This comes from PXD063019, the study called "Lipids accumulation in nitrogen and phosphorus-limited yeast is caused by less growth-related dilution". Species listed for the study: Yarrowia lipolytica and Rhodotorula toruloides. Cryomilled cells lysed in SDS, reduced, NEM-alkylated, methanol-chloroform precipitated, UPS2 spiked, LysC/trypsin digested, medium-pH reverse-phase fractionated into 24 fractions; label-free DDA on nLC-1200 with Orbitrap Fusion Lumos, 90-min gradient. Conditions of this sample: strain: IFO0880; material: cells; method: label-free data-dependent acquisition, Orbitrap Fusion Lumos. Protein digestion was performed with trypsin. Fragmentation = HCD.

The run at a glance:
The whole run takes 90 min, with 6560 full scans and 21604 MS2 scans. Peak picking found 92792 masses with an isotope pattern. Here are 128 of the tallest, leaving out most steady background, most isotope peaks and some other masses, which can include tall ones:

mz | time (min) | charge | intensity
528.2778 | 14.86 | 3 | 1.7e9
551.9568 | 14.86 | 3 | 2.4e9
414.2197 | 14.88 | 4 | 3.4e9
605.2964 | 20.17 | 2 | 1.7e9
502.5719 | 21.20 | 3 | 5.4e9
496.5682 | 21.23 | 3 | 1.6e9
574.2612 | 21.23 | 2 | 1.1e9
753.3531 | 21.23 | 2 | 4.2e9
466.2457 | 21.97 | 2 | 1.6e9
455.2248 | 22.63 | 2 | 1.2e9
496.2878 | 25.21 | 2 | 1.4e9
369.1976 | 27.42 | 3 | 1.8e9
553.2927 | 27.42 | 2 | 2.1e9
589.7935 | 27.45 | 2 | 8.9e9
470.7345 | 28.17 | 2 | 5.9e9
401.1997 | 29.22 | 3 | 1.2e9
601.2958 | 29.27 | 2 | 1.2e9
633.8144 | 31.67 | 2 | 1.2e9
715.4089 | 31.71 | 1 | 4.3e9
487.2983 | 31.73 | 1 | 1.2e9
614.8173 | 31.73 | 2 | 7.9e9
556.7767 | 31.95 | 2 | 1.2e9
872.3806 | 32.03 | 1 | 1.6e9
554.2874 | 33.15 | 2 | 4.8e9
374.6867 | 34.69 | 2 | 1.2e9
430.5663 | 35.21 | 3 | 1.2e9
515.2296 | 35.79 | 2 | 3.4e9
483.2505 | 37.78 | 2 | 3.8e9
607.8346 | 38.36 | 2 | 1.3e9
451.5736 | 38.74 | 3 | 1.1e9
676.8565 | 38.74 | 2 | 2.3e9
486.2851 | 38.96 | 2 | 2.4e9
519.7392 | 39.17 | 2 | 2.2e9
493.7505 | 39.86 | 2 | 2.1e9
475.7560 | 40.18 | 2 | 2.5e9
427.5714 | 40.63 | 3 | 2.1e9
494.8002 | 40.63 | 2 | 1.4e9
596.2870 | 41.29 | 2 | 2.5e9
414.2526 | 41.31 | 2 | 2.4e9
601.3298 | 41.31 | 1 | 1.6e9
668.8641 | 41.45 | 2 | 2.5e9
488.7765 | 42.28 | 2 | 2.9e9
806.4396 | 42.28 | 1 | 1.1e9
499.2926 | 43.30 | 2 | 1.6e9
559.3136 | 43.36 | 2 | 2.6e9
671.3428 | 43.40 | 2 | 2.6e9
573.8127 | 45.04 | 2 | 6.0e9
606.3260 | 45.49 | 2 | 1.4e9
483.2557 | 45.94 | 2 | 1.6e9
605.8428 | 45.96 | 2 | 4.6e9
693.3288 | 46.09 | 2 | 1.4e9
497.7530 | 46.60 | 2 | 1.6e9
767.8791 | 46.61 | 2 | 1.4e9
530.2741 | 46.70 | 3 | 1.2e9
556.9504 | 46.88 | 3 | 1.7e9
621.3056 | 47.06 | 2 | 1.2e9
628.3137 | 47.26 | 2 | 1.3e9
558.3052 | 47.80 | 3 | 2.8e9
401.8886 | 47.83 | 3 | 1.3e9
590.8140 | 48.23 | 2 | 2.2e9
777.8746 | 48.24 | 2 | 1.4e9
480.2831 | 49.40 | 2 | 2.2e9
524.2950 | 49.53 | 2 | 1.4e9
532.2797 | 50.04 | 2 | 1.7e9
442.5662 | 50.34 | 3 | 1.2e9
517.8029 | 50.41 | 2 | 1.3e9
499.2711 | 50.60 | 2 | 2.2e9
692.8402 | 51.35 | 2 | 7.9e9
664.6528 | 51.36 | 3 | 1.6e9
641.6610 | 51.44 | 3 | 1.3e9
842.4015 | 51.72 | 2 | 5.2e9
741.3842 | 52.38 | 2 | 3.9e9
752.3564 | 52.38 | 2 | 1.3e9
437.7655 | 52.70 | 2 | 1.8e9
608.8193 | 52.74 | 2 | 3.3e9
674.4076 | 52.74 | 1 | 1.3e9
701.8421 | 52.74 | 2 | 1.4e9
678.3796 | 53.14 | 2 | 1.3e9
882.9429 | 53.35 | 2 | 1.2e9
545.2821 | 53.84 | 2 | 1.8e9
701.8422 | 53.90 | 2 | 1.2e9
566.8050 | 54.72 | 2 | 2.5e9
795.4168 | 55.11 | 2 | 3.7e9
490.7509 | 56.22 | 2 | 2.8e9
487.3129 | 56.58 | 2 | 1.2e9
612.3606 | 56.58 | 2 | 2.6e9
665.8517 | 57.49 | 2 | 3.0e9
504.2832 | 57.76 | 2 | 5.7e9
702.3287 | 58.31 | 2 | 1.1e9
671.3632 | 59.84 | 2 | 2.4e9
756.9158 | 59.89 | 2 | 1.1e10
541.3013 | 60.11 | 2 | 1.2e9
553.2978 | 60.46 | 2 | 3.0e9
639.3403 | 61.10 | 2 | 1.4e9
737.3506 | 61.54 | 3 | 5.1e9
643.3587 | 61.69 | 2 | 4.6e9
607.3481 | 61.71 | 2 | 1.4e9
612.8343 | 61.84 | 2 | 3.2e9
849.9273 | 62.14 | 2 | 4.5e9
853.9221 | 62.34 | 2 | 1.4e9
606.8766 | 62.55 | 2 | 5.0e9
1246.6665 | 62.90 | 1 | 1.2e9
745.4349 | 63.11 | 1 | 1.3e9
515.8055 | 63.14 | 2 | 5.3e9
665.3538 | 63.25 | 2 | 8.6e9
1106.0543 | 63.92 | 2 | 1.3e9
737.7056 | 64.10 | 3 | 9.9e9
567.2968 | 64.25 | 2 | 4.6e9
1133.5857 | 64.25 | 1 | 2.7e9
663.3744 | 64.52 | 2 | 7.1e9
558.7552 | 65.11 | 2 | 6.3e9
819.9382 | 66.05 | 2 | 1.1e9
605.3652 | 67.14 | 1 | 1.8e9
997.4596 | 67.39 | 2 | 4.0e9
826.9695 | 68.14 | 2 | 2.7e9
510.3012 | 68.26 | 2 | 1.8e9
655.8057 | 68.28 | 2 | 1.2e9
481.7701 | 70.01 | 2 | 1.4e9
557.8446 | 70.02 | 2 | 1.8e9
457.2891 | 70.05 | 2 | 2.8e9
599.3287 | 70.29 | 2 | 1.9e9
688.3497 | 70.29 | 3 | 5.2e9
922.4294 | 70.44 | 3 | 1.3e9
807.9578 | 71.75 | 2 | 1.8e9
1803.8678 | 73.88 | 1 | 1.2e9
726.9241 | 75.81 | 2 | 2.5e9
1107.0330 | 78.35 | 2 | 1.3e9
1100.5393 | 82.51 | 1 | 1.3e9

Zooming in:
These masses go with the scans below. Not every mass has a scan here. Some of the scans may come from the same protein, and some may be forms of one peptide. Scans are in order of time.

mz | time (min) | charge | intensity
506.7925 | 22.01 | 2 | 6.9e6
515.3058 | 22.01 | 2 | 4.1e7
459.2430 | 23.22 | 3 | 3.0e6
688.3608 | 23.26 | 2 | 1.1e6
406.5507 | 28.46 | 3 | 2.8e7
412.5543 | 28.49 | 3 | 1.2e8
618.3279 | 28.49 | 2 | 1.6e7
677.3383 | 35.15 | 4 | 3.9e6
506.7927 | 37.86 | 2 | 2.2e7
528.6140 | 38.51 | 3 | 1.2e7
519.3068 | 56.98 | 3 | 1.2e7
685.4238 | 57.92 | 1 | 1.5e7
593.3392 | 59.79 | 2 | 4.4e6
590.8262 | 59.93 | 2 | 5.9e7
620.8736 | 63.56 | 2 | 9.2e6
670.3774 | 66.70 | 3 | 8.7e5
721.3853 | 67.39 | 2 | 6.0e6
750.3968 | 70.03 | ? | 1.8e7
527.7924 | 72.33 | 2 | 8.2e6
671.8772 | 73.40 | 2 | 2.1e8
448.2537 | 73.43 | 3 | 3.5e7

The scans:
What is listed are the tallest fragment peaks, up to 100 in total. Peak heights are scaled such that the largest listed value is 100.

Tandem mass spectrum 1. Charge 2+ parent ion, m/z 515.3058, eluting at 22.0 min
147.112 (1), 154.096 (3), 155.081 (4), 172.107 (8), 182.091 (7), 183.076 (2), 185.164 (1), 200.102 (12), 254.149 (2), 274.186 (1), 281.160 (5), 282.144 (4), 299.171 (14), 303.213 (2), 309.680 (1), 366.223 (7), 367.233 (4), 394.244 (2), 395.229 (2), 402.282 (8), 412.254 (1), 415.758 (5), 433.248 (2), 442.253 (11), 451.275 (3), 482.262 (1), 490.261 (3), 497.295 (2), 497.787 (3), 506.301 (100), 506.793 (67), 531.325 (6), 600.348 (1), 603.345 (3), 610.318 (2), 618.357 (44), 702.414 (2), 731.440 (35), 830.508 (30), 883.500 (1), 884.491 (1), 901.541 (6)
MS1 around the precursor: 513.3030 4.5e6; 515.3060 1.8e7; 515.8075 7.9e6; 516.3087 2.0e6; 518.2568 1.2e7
Proposed peptide: QAVISEVRK (confidence 99%)
Protein: K Homology domain-containing protein (AAT19DRAFT_13109, A0A2T0ADL2)
Annotated peaks: y1 (147.112) | a2 (172.107) | b2-H2O (182.091) | b2-NH3 (183.076) | b2 (200.102) | b3-H2O (281.160) | b3-NH3 (282.144) | b3 (299.171) | y2 (303.213) | y5^2+ (309.680) | y6^2+ (366.223) | b4-H2O (394.244) | b4-NH3 (395.229) | y3 (402.282) | b4 (412.254) | y7^2+ (415.758) | b8-H2O^2+ (433.248) | b8^2+ (442.253) | y8^2+ (451.275) | b5-NH3 (482.262) | precursor-H2O^2+ (506.301) | precursor-NH3^2+ (506.793) | y4 (531.325) | y5-H2O (600.348) | b6-H2O (610.318) | y5 (618.357) | y6 (731.440) | y7 (830.508) | b8 (883.500) | y8 (901.541)

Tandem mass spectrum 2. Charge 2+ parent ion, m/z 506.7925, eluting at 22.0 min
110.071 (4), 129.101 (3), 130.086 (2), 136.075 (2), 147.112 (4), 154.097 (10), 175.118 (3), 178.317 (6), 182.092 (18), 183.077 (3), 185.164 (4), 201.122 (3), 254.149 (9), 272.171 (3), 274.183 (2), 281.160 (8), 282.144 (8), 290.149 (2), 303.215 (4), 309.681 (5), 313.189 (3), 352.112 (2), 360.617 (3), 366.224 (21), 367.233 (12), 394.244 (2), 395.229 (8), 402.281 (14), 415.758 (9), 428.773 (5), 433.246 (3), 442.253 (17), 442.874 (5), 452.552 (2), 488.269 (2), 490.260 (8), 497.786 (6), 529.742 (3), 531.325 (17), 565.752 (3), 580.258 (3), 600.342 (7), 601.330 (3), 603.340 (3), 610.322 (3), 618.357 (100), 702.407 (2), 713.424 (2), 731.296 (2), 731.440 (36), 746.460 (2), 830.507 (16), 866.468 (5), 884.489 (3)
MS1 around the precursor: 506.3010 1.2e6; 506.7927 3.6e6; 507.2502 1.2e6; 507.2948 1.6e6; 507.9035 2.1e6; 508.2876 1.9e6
Against scan 1, the neutral mass is about 17.03 Da lighter. The peaks in common include that scan's y3, y4, y5, y5^2+, y6, y6^2+, y7 and y7^2+. Shifted by that mass: that scan's b2 to 183.077, b3 to 282.144, b4 to 395.229, b8 to 866.468.
Proposed peptide: [Gln->pyro-Glu]-QAVISEVRK (confidence 99%)
Protein: K Homology domain-containing protein (AAT19DRAFT_13109, A0A2T0ADL2)
Annotated peaks: y1-H2O (129.101) | y1-NH3 (130.086) | y1 (147.112) | b2 (183.077) | internal IS (201.122) | a3 (254.149) | b3 (282.144) | y2 (303.215) | y5^2+ (309.681) | y6^2+ (366.224) | a4 (367.233) | b4 (395.229) | y3 (402.281) | y7^2+ (415.758) | precursor-H2O^2+ (497.786) | y4 (531.325) | y5-H2O (600.342) | y5-NH3 (601.330) | y5 (618.357) | y6-H2O (713.424) | y6 (731.440) | y7 (830.507) | b8 (866.468)

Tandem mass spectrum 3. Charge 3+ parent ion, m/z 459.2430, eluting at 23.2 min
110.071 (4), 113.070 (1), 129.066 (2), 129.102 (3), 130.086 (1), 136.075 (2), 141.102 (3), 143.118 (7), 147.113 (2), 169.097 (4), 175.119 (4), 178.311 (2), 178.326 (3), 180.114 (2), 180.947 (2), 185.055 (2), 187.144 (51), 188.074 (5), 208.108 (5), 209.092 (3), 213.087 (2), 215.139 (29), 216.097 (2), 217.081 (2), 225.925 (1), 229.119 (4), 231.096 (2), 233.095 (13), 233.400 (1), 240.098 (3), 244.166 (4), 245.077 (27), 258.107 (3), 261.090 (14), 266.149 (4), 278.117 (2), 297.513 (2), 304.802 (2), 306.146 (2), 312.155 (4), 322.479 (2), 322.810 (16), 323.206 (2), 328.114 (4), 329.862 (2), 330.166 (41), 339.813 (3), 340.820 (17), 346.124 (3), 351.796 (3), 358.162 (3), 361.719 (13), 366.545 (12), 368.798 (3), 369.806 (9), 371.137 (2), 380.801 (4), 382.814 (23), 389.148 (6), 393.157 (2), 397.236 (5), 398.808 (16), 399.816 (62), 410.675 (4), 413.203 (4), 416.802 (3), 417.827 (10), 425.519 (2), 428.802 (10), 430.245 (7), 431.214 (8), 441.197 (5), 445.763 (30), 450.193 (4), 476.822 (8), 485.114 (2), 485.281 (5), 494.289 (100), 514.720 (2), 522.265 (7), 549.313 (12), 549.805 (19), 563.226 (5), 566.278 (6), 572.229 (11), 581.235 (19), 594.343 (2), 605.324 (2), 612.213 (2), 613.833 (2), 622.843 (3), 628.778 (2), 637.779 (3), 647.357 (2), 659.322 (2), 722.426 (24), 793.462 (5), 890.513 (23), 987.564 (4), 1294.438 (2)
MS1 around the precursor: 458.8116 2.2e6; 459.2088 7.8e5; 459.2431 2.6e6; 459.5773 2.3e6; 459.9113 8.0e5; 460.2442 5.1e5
Proposed peptide: MEQPPAPGRAPPK (confidence 99%)
Protein: BY PROTMAP: gi|472582264|gb|EMS19960.1| SH3 domain protein [Rhodosporidium toruloides NP11] gi|647399630|emb|CDR44528.1| RHTO0S09e05622g1_1 [Rhodosporidium toruloides] (FGENESH: predicted gene_11.112, A0A0K3CMR4)
Annotated peaks: y1-H2O (129.102) | y1-NH3 (130.086) | y1 (147.113) | a2 (233.095) | y2 (244.166) | b2 (261.090) | internal PPA (266.149) | y3-H2O (323.206) | y10^3+ (329.862) | y7^2+ (361.719) | b3-H2O (371.137) | b3 (389.148) | y8^2+ (397.236) | y9^2+ (445.763) | y10^2+ (494.289) | y11-NH3^2+ (549.805) | y12-H2O^2+ (613.833) | y12^2+ (622.843) | y7 (722.426) | y8 (793.462) | y9 (890.513) | y10 (987.564)

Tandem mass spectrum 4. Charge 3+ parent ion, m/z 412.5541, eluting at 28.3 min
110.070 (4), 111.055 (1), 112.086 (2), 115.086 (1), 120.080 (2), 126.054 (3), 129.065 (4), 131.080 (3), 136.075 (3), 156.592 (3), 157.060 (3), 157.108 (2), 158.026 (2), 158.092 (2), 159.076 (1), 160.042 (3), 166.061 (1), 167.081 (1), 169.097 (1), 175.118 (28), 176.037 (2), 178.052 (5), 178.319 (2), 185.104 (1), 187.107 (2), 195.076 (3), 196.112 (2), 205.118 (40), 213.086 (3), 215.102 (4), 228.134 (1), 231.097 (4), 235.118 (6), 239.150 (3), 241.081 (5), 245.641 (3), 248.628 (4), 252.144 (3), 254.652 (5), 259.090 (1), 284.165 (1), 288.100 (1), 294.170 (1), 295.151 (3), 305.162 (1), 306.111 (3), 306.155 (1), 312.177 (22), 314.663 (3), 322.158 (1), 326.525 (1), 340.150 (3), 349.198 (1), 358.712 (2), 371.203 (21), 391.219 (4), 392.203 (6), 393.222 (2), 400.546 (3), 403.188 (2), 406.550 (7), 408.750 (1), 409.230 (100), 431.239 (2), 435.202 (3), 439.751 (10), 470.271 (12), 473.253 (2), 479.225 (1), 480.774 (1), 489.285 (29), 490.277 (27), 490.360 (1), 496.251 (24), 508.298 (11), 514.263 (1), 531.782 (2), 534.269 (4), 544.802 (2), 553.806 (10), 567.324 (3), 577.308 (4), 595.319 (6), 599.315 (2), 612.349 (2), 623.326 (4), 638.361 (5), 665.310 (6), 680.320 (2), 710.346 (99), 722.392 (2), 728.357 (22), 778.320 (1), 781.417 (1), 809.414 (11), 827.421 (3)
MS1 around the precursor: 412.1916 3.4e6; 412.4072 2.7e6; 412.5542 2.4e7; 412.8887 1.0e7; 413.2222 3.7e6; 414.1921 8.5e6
Proposed peptide: EEVRVDVPHR (confidence 99%)
Protein: K Homology domain-containing protein (AAT19DRAFT_13109, A0A2T0ADL2)
Annotated peaks: H immonium (110.070) | R-NH3 immonium (112.086) | y2^2+ (156.592) | y1-H2O (157.108) | y1-NH3 (158.092) | y1 (175.118) | internal VD-CO (187.107) | y3^2+ (205.118) | internal VD (215.102) | a2 (231.097) | internal PH (235.118) | b2-H2O (241.081) | b4-H2O^2+ (248.628) | y4^2+ (254.652) | b2 (259.090) | y2-NH3 (295.151) | y2 (312.177) | y8^3+ (326.525) | b3-H2O (340.150) | internal RVD (371.203) | y3-H2O (391.219) | y3-NH3 (392.203) | precursor-H2O^3+ (406.550) | y3 (409.230) | y7-NH3^2+ (431.239) | y7^2+ (439.751) | internal VRVD (470.271) | y8-NH3^2+ (480.774) | y8^2+ (489.285) | b4-H2O (496.251) | y4 (508.298) | b4 (514.263) | y9-H2O^2+ (544.802) | y9^2+ (553.806) | b5-H2O (595.319) | y5 (623.326) | b6-H2O (710.346) | y6 (722.392) | b6 (728.357) | b7-H2O (809.414) | b7 (827.421)

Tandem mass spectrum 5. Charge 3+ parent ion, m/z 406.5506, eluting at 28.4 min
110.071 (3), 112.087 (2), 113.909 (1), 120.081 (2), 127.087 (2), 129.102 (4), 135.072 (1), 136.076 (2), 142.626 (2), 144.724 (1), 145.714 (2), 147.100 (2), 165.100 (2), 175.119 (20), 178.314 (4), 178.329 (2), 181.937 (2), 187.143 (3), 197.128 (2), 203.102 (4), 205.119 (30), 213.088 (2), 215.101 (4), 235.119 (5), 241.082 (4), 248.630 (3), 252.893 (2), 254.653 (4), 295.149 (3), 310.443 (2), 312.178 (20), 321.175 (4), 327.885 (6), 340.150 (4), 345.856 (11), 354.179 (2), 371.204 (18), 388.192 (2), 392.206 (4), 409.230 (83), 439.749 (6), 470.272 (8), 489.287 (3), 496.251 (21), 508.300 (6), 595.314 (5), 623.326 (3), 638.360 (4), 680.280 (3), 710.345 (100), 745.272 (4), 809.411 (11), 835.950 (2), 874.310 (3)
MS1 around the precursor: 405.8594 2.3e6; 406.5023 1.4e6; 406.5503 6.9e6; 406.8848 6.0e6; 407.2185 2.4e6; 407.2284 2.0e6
Compared with scan 4, this peptide measures about 18.01 Da lighter. Recurring here: that scan's y2, y3, y3^2+, y4, y4^2+, y5, y7^2+ and y8^2+. Shifted by that mass: that scan's b2 to 241.082, b4 to 496.251, b6 to 710.345, b7 to 809.411.
Proposed peptide: [Glu->pyro-Glu]-EEVRVDVPHR (confidence 75%)
Protein: K Homology domain-containing protein (AAT19DRAFT_13109, A0A2T0ADL2), if the peptide is right
Annotated peaks: H immonium (110.071) | R-NH3 immonium (112.087) | y1 (175.119) | internal VP (197.128) | y3^2+ (205.119) | a2 (213.088) | internal VD (215.101) | internal PH (235.119) | b2 (241.082) | b4^2+ (248.630) | y4^2+ (254.653) | y2-NH3 (295.149) | y2 (312.178) | b3 (340.150) | internal RVD (371.204) | y3-NH3 (392.206) | y3 (409.230) | y7^2+ (439.749) | internal VRVD (470.272) | y8^2+ (489.287) | b4 (496.251) | y4 (508.300) | b5 (595.314) | y5 (623.326) | b6 (710.345) | b7 (809.411)

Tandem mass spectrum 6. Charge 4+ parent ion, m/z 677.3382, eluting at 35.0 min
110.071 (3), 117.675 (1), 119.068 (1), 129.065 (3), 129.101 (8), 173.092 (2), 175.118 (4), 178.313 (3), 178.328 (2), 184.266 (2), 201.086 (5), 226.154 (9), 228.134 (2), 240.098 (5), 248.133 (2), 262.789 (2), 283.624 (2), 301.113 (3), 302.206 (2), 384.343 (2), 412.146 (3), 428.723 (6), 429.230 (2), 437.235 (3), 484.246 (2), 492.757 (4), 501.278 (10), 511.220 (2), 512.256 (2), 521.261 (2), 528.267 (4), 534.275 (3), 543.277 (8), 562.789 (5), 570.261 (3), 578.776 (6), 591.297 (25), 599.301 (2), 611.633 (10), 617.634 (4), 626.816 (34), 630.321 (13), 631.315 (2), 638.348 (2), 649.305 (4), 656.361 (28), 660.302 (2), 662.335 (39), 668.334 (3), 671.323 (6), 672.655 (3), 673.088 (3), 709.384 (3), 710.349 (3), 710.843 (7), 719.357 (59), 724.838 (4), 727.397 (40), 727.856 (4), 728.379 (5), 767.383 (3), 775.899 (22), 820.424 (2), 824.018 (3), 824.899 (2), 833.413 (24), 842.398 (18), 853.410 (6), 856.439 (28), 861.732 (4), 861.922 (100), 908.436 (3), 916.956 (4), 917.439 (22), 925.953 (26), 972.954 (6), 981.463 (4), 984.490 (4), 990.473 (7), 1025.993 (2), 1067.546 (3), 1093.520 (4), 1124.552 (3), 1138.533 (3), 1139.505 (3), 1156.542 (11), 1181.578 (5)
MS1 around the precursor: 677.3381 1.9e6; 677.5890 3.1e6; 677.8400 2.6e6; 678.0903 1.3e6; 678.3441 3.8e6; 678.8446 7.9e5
Proposed peptide: KPTSELAEQGDLNAAGGPKPDEPTQR (confidence 99%)
Protein: BY PROTMAP: gi|472582264|gb|EMS19960.1| SH3 domain protein [Rhodosporidium toruloides NP11] gi|647399630|emb|CDR44528.1| RHTO0S09e05622g1_1 [Rhodosporidium toruloides] (FGENESH: predicted gene_11.112, A0A0K3CMR4)
Annotated peaks: internal AG (129.065) | internal AE-CO (173.092) | y1 (175.118) | internal AE (201.086) | b2 (226.154) | internal LN (228.134) | internal QGD (301.113) | b8^2+ (428.723) | y4-NH3 (484.246) | b9^2+ (492.757) | y4 (501.278) | b10-H2O^2+ (512.256) | b10^2+ (521.261) | internal PTSEL (528.267) | y9^2+ (534.275) | b5 (543.277) | y10^2+ (562.789) | b11-NH3^2+ (570.261) | b11^2+ (578.776) | y11^2+ (591.297) | internal PTSELA (599.301) | y18^3+ (617.634) | y12^2+ (626.816) | y5 (630.321) | b6-H2O (638.348) | b6 (656.361) | y13^2+ (662.335) | precursor-NH3^4+ (673.088) | b7-H2O (709.384) | y14-H2O^2+ (710.349) | y14-NH3^2+ (710.843) | y14^2+ (719.357) | b7 (727.397) | b14^2+ (727.856) | y15-NH3^2+ (767.383) | y15^2+ (775.899) | y16-NH3^2+ (824.899) | y16^2+ (833.413) | y7 (842.398) | y17-NH3^2+ (853.410) | b8 (856.439) | y17^2+ (861.922) | y18-H2O^2+ (916.956) | y18-NH3^2+ (917.439) | y18^2+ (925.953) | y19-H2O^2+ (981.463) | b9 (984.490) | y19^2+ (990.473) | y20^2+ (1025.993) | y9 (1067.546) | b11-H2O (1138.533) | b11-NH3 (1139.505) | b11 (1156.542) | y11 (1181.578)

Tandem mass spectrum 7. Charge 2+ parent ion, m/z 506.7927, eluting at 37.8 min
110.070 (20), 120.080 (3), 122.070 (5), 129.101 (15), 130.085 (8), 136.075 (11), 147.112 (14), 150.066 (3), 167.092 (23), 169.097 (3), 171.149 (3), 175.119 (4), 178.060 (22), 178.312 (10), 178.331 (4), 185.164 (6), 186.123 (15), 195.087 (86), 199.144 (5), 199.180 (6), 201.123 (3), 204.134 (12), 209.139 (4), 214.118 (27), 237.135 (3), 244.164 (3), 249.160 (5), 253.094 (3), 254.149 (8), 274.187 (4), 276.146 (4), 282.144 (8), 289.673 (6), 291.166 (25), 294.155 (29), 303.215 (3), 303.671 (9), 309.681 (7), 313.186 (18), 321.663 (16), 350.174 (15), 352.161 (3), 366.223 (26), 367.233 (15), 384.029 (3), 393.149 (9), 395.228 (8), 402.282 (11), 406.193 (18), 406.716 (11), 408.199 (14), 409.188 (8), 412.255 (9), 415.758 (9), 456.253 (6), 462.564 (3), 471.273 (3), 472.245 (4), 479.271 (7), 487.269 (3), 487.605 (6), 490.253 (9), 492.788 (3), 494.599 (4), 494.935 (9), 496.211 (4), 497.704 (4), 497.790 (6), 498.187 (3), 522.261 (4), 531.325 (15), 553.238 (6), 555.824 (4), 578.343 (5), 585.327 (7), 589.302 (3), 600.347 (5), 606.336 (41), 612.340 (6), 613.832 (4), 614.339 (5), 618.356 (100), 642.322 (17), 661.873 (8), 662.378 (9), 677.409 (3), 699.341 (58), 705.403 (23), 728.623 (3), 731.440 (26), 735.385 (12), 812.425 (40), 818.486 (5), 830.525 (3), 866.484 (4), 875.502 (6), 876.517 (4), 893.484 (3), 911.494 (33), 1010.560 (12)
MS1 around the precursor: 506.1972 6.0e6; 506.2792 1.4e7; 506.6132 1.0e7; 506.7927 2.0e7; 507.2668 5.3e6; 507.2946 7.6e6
The same precursor as scan 2, but 16 min later. Recurring here: scan 2's y2, y3, y4, y5, y5^2+, y6, y6^2+ and y7^2+.
Proposed peptide: [Gln->pyro-Glu]-QAVISEVRK (confidence 99%)
Protein: K Homology domain-containing protein (AAT19DRAFT_13109, A0A2T0ADL2)
Annotated peaks: y1-H2O (129.101) | y1-NH3 (130.085) | y1 (147.112) | a3 (254.149) | b3 (282.144) | y2 (303.215) | y5^2+ (309.681) | y6^2+ (366.223) | a4 (367.233) | b4 (395.228) | y3 (402.282) | y7^2+ (415.758) | precursor-H2O^2+ (497.790) | y4 (531.325) | y5-H2O (600.347) | y5 (618.356) | y6 (731.440)
Another precursor seems to contribute: GHVNVVVIGHVDSGK, charge 3, m/z 506.28; its peaks: b2 (195.087) | y2 (204.134) | y3 (291.166) | b3 (294.155) | y4 (406.193) | b4 (408.199) | b6 (606.336) | y6 (642.322) | y7 (699.341) | b7 (705.403) | y8 (812.425) | b8 (818.486) | b9 (875.502) | y9 (911.494) | y10 (1010.560)

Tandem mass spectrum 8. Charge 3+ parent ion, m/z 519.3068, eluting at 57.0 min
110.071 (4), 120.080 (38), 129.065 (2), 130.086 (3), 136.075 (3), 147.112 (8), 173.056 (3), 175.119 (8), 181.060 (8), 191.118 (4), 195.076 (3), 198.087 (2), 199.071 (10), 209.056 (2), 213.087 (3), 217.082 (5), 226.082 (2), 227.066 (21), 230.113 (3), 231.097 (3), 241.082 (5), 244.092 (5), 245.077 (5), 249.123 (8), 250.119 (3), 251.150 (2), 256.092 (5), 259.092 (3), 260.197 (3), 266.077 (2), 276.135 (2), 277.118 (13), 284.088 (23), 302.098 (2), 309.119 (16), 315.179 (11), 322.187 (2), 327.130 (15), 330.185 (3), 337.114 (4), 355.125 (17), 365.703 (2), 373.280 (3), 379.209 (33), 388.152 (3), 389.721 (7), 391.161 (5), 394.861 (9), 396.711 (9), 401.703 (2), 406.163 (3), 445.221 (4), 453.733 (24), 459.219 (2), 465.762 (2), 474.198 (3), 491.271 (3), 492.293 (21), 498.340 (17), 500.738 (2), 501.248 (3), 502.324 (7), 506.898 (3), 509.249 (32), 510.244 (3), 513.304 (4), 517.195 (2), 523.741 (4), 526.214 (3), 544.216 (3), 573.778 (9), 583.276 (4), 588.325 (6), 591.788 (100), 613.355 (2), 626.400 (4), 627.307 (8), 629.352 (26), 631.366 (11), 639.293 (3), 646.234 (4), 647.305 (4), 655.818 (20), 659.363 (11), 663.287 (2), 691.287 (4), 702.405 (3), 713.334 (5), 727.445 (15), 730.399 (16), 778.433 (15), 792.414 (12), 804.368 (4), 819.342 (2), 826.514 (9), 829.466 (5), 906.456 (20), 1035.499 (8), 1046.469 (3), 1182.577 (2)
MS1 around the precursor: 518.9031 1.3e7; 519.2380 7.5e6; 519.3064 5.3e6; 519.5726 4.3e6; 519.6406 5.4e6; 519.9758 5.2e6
Proposed peptide: RFLGNAAVTQPLLR (confidence 99%)
Protein: Proteophosphoglycan 5 (FGENESH: predicted gene_5.494, A0A0K3CDU3)
Annotated peaks: F immonium (120.080) | y1 (175.119) | b6^2+ (330.185) | b7^2+ (365.703) | b9^2+ (465.762) | y4 (498.340) | precursor-H2O^3+ (513.304) | b5 (588.325) | y5 (626.400) | a6 (631.366) | b6 (659.363) | a7 (702.405) | y6 (727.445) | b7 (730.399) | y7 (826.514) | b8 (829.466)

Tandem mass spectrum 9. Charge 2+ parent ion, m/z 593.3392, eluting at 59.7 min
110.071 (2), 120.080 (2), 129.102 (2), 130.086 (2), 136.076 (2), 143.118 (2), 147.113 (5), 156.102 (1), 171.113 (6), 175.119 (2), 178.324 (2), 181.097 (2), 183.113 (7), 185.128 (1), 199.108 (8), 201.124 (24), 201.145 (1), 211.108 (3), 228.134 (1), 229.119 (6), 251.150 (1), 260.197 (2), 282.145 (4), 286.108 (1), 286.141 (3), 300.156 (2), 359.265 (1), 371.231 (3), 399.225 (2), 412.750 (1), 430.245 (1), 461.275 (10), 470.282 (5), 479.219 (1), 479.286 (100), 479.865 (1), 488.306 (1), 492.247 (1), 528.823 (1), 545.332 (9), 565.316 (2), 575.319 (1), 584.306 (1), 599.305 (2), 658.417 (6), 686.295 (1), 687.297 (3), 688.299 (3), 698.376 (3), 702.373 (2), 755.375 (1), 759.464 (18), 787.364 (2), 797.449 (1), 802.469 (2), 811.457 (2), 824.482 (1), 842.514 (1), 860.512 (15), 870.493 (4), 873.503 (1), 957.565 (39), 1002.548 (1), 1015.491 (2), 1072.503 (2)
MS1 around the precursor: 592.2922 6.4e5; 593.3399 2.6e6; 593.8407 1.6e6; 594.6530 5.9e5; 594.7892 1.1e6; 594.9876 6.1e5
Proposed peptide: EVPTTLGEVIK (confidence 99%)
Protein: K Homology domain-containing protein (AAT19DRAFT_13109, A0A2T0ADL2)
Annotated peaks: y1-H2O (129.102) | y1-NH3 (130.086) | internal LG-CO (143.118) | y1 (147.113) | internal LG (171.113) | internal PT-H2O (181.097) | internal PT (199.108) | a2 (201.124) | b2-H2O (211.108) | b2 (229.119) | y2 (260.197) | internal PTT-H2O (282.145) | internal GEV (286.141) | internal PTT (300.156) | y3 (359.265) | y7-H2O^2+ (371.231) | internal VPTT (399.225) | y9-H2O^2+ (470.282) | y9^2+ (479.286) | y4 (488.306) | y10^2+ (528.823) | y5 (545.332) | internal PTTLGE (599.305) | y6 (658.417) | b7 (698.376) | y7 (759.464) | y8 (860.512) | y9 (957.565)

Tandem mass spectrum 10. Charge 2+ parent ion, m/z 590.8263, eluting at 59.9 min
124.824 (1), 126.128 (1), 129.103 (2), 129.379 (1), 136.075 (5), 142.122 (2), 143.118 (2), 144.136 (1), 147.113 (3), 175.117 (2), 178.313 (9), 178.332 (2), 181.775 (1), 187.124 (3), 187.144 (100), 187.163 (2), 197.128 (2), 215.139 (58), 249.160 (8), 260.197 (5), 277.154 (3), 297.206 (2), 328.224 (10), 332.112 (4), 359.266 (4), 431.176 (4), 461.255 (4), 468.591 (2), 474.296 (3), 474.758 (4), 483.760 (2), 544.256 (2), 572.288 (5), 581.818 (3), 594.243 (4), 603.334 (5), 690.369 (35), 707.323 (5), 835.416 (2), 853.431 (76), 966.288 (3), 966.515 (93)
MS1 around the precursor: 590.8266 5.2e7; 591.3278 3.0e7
Proposed peptide: TLLYSEDVLK (confidence 99%)
Protein: Proteophosphoglycan 5 (FGENESH: predicted gene_5.494, A0A0K3CDU3)
Annotated peaks: y1-H2O (129.103) | Y immonium (136.075) | y1 (147.113) | a2 (187.144) | b2-H2O (197.128) | b2 (215.139) | internal LY-CO (249.160) | y2 (260.197) | internal LY (277.154) | b3 (328.224) | internal SED (332.112) | y3 (359.266) | internal SEDV (431.176) | y4 (474.296) | y8-H2O^2+ (474.758) | y8^2+ (483.760) | precursor-H2O^2+ (581.818) | y5 (603.334) | y6 (690.369) | y7-H2O (835.416) | y7 (853.431) | y8 (966.515)

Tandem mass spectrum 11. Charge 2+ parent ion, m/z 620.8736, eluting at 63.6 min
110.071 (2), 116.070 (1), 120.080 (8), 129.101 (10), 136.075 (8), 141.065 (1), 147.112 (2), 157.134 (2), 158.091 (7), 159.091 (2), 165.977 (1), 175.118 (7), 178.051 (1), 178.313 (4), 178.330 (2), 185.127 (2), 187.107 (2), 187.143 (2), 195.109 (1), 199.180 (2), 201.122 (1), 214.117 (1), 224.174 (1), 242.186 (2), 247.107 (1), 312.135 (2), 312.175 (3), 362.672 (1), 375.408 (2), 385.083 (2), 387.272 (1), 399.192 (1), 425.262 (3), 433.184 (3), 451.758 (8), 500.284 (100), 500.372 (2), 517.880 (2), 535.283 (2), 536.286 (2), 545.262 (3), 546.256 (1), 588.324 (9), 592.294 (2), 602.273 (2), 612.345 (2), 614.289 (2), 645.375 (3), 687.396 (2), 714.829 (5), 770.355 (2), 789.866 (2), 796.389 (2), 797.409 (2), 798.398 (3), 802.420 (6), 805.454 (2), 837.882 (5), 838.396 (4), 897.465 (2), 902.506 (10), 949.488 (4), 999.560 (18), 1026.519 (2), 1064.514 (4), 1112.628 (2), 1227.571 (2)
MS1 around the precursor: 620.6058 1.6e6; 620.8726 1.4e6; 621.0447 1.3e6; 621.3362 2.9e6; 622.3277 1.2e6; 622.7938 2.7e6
Proposed peptide: KLPPGVFDIVR (confidence 99%)
Protein: K Homology domain-containing protein (AAT19DRAFT_13109, A0A2T0ADL2)
Annotated peaks: F immonium (120.080) | y1-NH3 (158.091) | y1 (175.118) | b2-H2O (224.174) | b2 (242.186) | y3 (387.272) | y8^2+ (451.758) | y9^2+ (500.284) | y7 (805.454) | y8 (902.506) | y9 (999.560)

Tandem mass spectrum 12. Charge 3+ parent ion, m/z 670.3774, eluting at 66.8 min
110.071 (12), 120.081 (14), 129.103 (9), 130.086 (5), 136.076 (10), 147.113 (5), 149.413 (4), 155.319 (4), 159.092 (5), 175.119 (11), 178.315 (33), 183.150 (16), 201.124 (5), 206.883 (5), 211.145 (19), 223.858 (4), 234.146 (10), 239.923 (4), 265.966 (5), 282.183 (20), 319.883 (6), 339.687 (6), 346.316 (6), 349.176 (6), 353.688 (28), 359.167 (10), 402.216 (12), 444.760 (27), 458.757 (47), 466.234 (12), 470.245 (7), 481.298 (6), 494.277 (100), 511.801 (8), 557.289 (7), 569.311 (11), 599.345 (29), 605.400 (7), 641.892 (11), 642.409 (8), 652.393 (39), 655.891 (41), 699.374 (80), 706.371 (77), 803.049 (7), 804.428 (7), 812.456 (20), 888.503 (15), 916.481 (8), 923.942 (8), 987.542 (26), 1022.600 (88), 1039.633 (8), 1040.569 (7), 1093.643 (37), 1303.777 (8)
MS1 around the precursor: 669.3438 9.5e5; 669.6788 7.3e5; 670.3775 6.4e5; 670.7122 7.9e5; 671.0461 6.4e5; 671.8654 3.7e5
Proposed peptide: SRDPLHPLAPLLPGPVDSK (confidence 99%)
Protein: Proteophosphoglycan 5 (FGENESH: predicted gene_5.494, A0A0K3CDU3)
Annotated peaks: H immonium (110.071) | y1-H2O (129.103) | y1-NH3 (130.086) | y1 (147.113) | internal PL-CO (183.150) | internal PL (211.145) | y2 (234.146) | internal PLA (282.183) | y3 (349.176) | b6^2+ (353.688) | b3 (359.167) | b7^2+ (402.216) | b8^2+ (458.757) | internal PGPVD (466.234) | b9^2+ (494.277) | y10^2+ (511.801) | b5 (569.311) | b11^2+ (599.345) | y13^2+ (652.393) | b12^2+ (655.891) | y7 (699.374) | b6 (706.371) | y8 (812.456) | b17^2+ (888.503) | b9 (987.542) | y10 (1022.600) | y11 (1093.643) | y13 (1303.777)

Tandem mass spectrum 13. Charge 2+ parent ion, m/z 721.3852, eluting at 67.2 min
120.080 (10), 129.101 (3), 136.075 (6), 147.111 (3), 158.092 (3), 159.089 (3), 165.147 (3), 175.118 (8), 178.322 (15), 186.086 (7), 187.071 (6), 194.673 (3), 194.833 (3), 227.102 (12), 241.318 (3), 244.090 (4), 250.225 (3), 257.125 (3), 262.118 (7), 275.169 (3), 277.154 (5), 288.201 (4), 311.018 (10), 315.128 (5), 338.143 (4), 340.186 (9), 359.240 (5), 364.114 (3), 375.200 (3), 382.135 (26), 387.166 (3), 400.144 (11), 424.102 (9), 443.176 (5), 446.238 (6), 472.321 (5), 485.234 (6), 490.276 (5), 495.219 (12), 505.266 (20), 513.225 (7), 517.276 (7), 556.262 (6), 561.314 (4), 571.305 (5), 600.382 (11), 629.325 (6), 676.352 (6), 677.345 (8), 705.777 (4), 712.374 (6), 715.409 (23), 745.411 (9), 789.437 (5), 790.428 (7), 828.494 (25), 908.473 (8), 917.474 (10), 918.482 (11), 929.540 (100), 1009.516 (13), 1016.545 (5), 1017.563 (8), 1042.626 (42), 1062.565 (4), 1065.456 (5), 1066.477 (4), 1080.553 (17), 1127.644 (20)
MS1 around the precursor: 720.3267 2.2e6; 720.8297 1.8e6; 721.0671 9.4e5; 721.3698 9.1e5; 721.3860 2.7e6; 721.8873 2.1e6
Proposed peptide: no confident match

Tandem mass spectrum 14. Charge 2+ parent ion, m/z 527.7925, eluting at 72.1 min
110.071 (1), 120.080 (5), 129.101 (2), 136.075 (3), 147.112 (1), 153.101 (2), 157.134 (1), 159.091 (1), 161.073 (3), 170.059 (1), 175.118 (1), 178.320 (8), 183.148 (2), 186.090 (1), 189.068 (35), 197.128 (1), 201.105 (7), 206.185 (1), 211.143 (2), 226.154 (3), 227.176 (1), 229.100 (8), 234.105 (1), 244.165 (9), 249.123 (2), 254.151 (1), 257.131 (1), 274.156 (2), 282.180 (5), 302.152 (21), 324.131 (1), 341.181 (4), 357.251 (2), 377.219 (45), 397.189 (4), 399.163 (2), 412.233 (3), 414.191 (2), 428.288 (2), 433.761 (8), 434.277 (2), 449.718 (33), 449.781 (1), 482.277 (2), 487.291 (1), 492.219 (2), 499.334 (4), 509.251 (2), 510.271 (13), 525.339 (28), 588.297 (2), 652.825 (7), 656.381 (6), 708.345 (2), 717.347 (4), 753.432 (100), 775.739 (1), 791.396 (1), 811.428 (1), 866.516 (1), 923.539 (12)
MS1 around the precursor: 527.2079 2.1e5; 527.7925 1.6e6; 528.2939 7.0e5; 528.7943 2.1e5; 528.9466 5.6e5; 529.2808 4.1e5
Proposed peptide: MGLPMPALPK (confidence 99%)
Protein: BY PROTMAP: gi|472582264|gb|EMS19960.1| SH3 domain protein [Rhodosporidium toruloides NP11] gi|647399630|emb|CDR44528.1| RHTO0S09e05622g1_1 [Rhodosporidium toruloides] (FGENESH: predicted gene_11.112, A0A0K3CMR4)
Annotated peaks: y1-H2O (129.101) | y1 (147.112) | a2 (161.073) | internal LP-CO (183.148) | b2 (189.068) | internal PM-CO (201.105) | internal LP (211.143) | y2-H2O (226.154) | internal PM (229.100) | y2 (244.165) | a3 (274.156) | internal PAL (282.180) | b3 (302.152) | y3 (357.251) | y7^2+ (377.219) | internal PMPA (397.189) | y4 (428.288) | y8^2+ (433.761) | internal PMPAL (510.271) | y5 (525.339) | y6 (656.381) | y7 (753.432) | b8 (811.428) | y8 (866.516) | y9 (923.539)

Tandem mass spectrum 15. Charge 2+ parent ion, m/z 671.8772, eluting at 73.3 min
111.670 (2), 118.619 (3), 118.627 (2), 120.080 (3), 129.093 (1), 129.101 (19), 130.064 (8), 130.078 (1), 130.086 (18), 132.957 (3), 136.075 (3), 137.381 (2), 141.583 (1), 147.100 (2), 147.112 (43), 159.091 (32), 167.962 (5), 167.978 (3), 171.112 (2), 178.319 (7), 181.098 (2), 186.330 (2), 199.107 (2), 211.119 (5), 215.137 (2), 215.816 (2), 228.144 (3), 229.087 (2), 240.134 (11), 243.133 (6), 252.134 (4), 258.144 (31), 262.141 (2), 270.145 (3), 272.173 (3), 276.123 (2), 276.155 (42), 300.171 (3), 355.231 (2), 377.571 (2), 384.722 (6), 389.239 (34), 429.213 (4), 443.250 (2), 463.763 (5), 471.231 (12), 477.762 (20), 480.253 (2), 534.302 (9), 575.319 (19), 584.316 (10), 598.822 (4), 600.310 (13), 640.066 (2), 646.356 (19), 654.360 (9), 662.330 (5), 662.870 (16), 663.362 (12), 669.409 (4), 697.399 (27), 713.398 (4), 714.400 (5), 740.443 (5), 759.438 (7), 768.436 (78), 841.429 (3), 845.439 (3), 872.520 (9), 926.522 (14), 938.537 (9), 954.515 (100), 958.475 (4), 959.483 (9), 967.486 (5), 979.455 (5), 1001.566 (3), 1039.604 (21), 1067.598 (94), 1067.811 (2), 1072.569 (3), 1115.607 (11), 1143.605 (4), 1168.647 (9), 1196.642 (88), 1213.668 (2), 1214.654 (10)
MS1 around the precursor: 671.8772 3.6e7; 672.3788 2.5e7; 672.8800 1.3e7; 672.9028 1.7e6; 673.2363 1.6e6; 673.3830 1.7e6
Proposed peptide: ARNELLAWLEK (confidence 99%)
Protein: K Homology domain-containing protein (AAT19DRAFT_13109, A0A2T0ADL2)
Annotated peaks: y1-H2O (129.101) | y1-NH3 (130.086) | y1 (147.112) | W immonium (159.091) | b2-NH3 (211.119) | internal EL-CO (215.137) | b2 (228.144) | internal EL (243.133) | y2-H2O (258.144) | internal WL-CO (272.173) | y2 (276.155) | internal WL (300.171) | b7^2+ (384.722) | y3 (389.239) | internal WLE (429.213) | b4 (471.231) | b8^2+ (477.762) | b9^2+ (534.302) | y4 (575.319) | b5 (584.316) | b10^2+ (598.822) | y5 (646.356) | precursor-H2O^2+ (662.870) | precursor-NH3^2+ (663.362) | b6 (697.399) | a7 (740.443) | y6 (759.438) | b7 (768.436) | y7 (872.520) | a8 (926.522) | b8 (954.515) | y8 (1001.566) | a9 (1039.604) | b9 (1067.598) | y9 (1115.607) | a10 (1168.647) | b10 (1196.642)

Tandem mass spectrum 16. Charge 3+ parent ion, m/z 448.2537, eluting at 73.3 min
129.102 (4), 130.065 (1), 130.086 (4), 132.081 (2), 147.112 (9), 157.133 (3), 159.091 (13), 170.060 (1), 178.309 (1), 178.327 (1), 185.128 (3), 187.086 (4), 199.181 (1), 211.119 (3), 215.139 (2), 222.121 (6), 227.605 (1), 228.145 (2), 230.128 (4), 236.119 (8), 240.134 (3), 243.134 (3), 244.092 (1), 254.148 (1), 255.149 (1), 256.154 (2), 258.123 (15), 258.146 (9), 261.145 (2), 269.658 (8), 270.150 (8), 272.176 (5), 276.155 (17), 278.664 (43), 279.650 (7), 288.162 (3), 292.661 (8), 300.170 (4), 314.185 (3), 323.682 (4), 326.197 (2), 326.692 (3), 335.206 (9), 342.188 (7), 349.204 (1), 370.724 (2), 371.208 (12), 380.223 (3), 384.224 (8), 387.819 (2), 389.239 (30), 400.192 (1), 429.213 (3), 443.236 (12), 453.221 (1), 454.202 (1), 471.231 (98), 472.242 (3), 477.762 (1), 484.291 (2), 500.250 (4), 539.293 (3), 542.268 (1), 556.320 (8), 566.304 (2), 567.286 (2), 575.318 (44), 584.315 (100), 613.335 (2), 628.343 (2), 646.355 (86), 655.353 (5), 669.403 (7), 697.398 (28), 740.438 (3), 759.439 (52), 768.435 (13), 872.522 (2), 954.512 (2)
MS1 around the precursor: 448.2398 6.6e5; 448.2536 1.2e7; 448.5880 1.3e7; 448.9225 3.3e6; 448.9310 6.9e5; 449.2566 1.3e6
Same neutral mass as scan 15, at another charge and at about the same time. Recurring here: scan 15's b8^2+, y1, y2, y3, y4, y5, y6 and y7.
Proposed peptide: ARNELLAWLEK (confidence 99%)
Protein: K Homology domain-containing protein (AAT19DRAFT_13109, A0A2T0ADL2)
Annotated peaks: y1-H2O (129.102) | y1-NH3 (130.086) | y1 (147.112) | internal LA-CO (157.133) | W immonium (159.091) | internal LA (185.128) | b2-NH3 (211.119) | internal EL-CO (215.139) | b4-NH3^2+ (227.605) | b2 (228.145) | internal AW-CO (230.128) | b4^2+ (236.119) | internal EL (243.134) | internal NE (244.092) | internal AW (258.123) | y2-H2O (258.146) | internal WL-CO (272.176) | y2 (276.155) | y4-NH3^2+ (279.650) | y4^2+ (288.162) | b5^2+ (292.661) | internal WL (300.170) | y5^2+ (323.682) | b3 (342.188) | b6^2+ (349.204) | internal LAW (371.208) | y6^2+ (380.223) | y3 (389.239) | internal RNE (400.192) | internal WLE (429.213) | a4 (443.236) | b4-H2O (453.221) | b4-NH3 (454.202) | b4 (471.231) | b8^2+ (477.762) | internal LLAW (484.291) | internal AWLE (500.250) | a5 (556.320) | b5-H2O (566.304) | b5-NH3 (567.286) | y4 (575.318) | b5 (584.315) | y5-H2O (628.343) | y5 (646.355) | a6 (669.403) | b6 (697.398) | a7 (740.438) | y6 (759.439) | b7 (768.435) | y7 (872.522) | b8 (954.512)

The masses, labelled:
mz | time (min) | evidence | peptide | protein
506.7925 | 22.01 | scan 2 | [Gln->pyro-Glu]-QAVISEVRK | K Homology domain-containing protein (A0A2T0ADL2)
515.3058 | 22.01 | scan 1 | QAVISEVRK | K Homology domain-containing protein (A0A2T0ADL2)
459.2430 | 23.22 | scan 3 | MEQPPAPGRAPPK | BY PROTMAP: gi|472582264|gb|EMS19960.1| SH3 domain protein [Rhodosporidium toruloides NP11] gi|647399630|emb|CDR44528.1| RHTO0S09e05622g1_1 [Rhodosporidium toruloides] (A0A0K3CMR4)
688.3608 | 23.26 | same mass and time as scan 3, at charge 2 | MEQPPAPGRAPPK | BY PROTMAP: gi|472582264|gb|EMS19960.1| SH3 domain protein [Rhodosporidium toruloides NP11] gi|647399630|emb|CDR44528.1| RHTO0S09e05622g1_1 [Rhodosporidium toruloides] (A0A0K3CMR4)
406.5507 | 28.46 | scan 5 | [Glu->pyro-Glu]-EEVRVDVPHR (uncertain) | K Homology domain-containing protein (A0A2T0ADL2), if the peptide is right
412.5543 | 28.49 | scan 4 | EEVRVDVPHR | K Homology domain-containing protein (A0A2T0ADL2)
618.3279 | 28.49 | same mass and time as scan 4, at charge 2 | EEVRVDVPHR | K Homology domain-containing protein (A0A2T0ADL2)
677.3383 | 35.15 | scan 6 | KPTSELAEQGDLNAAGGPKPDEPTQR | BY PROTMAP: gi|472582264|gb|EMS19960.1| SH3 domain protein [Rhodosporidium toruloides NP11] gi|647399630|emb|CDR44528.1| RHTO0S09e05622g1_1 [Rhodosporidium toruloides] (A0A0K3CMR4)
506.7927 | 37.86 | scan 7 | [Gln->pyro-Glu]-QAVISEVRK | K Homology domain-containing protein (A0A2T0ADL2)
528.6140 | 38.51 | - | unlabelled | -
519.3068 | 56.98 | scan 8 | RFLGNAAVTQPLLR | Proteophosphoglycan 5 (A0A0K3CDU3)
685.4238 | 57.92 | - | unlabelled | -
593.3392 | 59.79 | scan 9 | EVPTTLGEVIK | K Homology domain-containing protein (A0A2T0ADL2)
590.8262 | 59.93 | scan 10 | TLLYSEDVLK | Proteophosphoglycan 5 (A0A0K3CDU3)
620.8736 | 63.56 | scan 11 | KLPPGVFDIVR | K Homology domain-containing protein (A0A2T0ADL2)
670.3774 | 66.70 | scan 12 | SRDPLHPLAPLLPGPVDSK | Proteophosphoglycan 5 (A0A0K3CDU3)
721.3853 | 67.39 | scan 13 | unlabelled | -
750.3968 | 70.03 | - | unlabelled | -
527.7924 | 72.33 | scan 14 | MGLPMPALPK | BY PROTMAP: gi|472582264|gb|EMS19960.1| SH3 domain protein [Rhodosporidium toruloides NP11] gi|647399630|emb|CDR44528.1| RHTO0S09e05622g1_1 [Rhodosporidium toruloides] (A0A0K3CMR4)
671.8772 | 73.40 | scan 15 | ARNELLAWLEK | K Homology domain-containing protein (A0A2T0ADL2)
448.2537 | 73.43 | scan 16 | ARNELLAWLEK | K Homology domain-containing protein (A0A2T0ADL2)

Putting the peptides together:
- Scans 1, 2, 4, 7, 9, 11, 15 and 16: 5 peptides of K Homology domain-containing protein (AAT19DRAFT_13109, A0A2T0ADL2). These scans cover residues 173-183, 221-231, 352-361 and 566-584 of its 1363 residues. Scan 5 may belong here too.
- Scans 3, 6 and 14: 3 peptides of BY PROTMAP: gi|472582264|gb|EMS19960.1| SH3 domain protein [Rhodosporidium toruloides NP11] gi|647399630|emb|CDR44528.1| RHTO0S09e05622g1_1 [Rhodosporidium toruloides] (FGENESH: predicted gene_11.112, A0A0K3CMR4). These scans cover residues 288-300, 464-473 and 893-918 of its 1345 residues.
- Scans 8, 10 and 12: 3 peptides of Proteophosphoglycan 5 (FGENESH: predicted gene_5.494, A0A0K3CDU3). These scans cover residues 133-142, 208-226 and 231-244 of its 704 residues.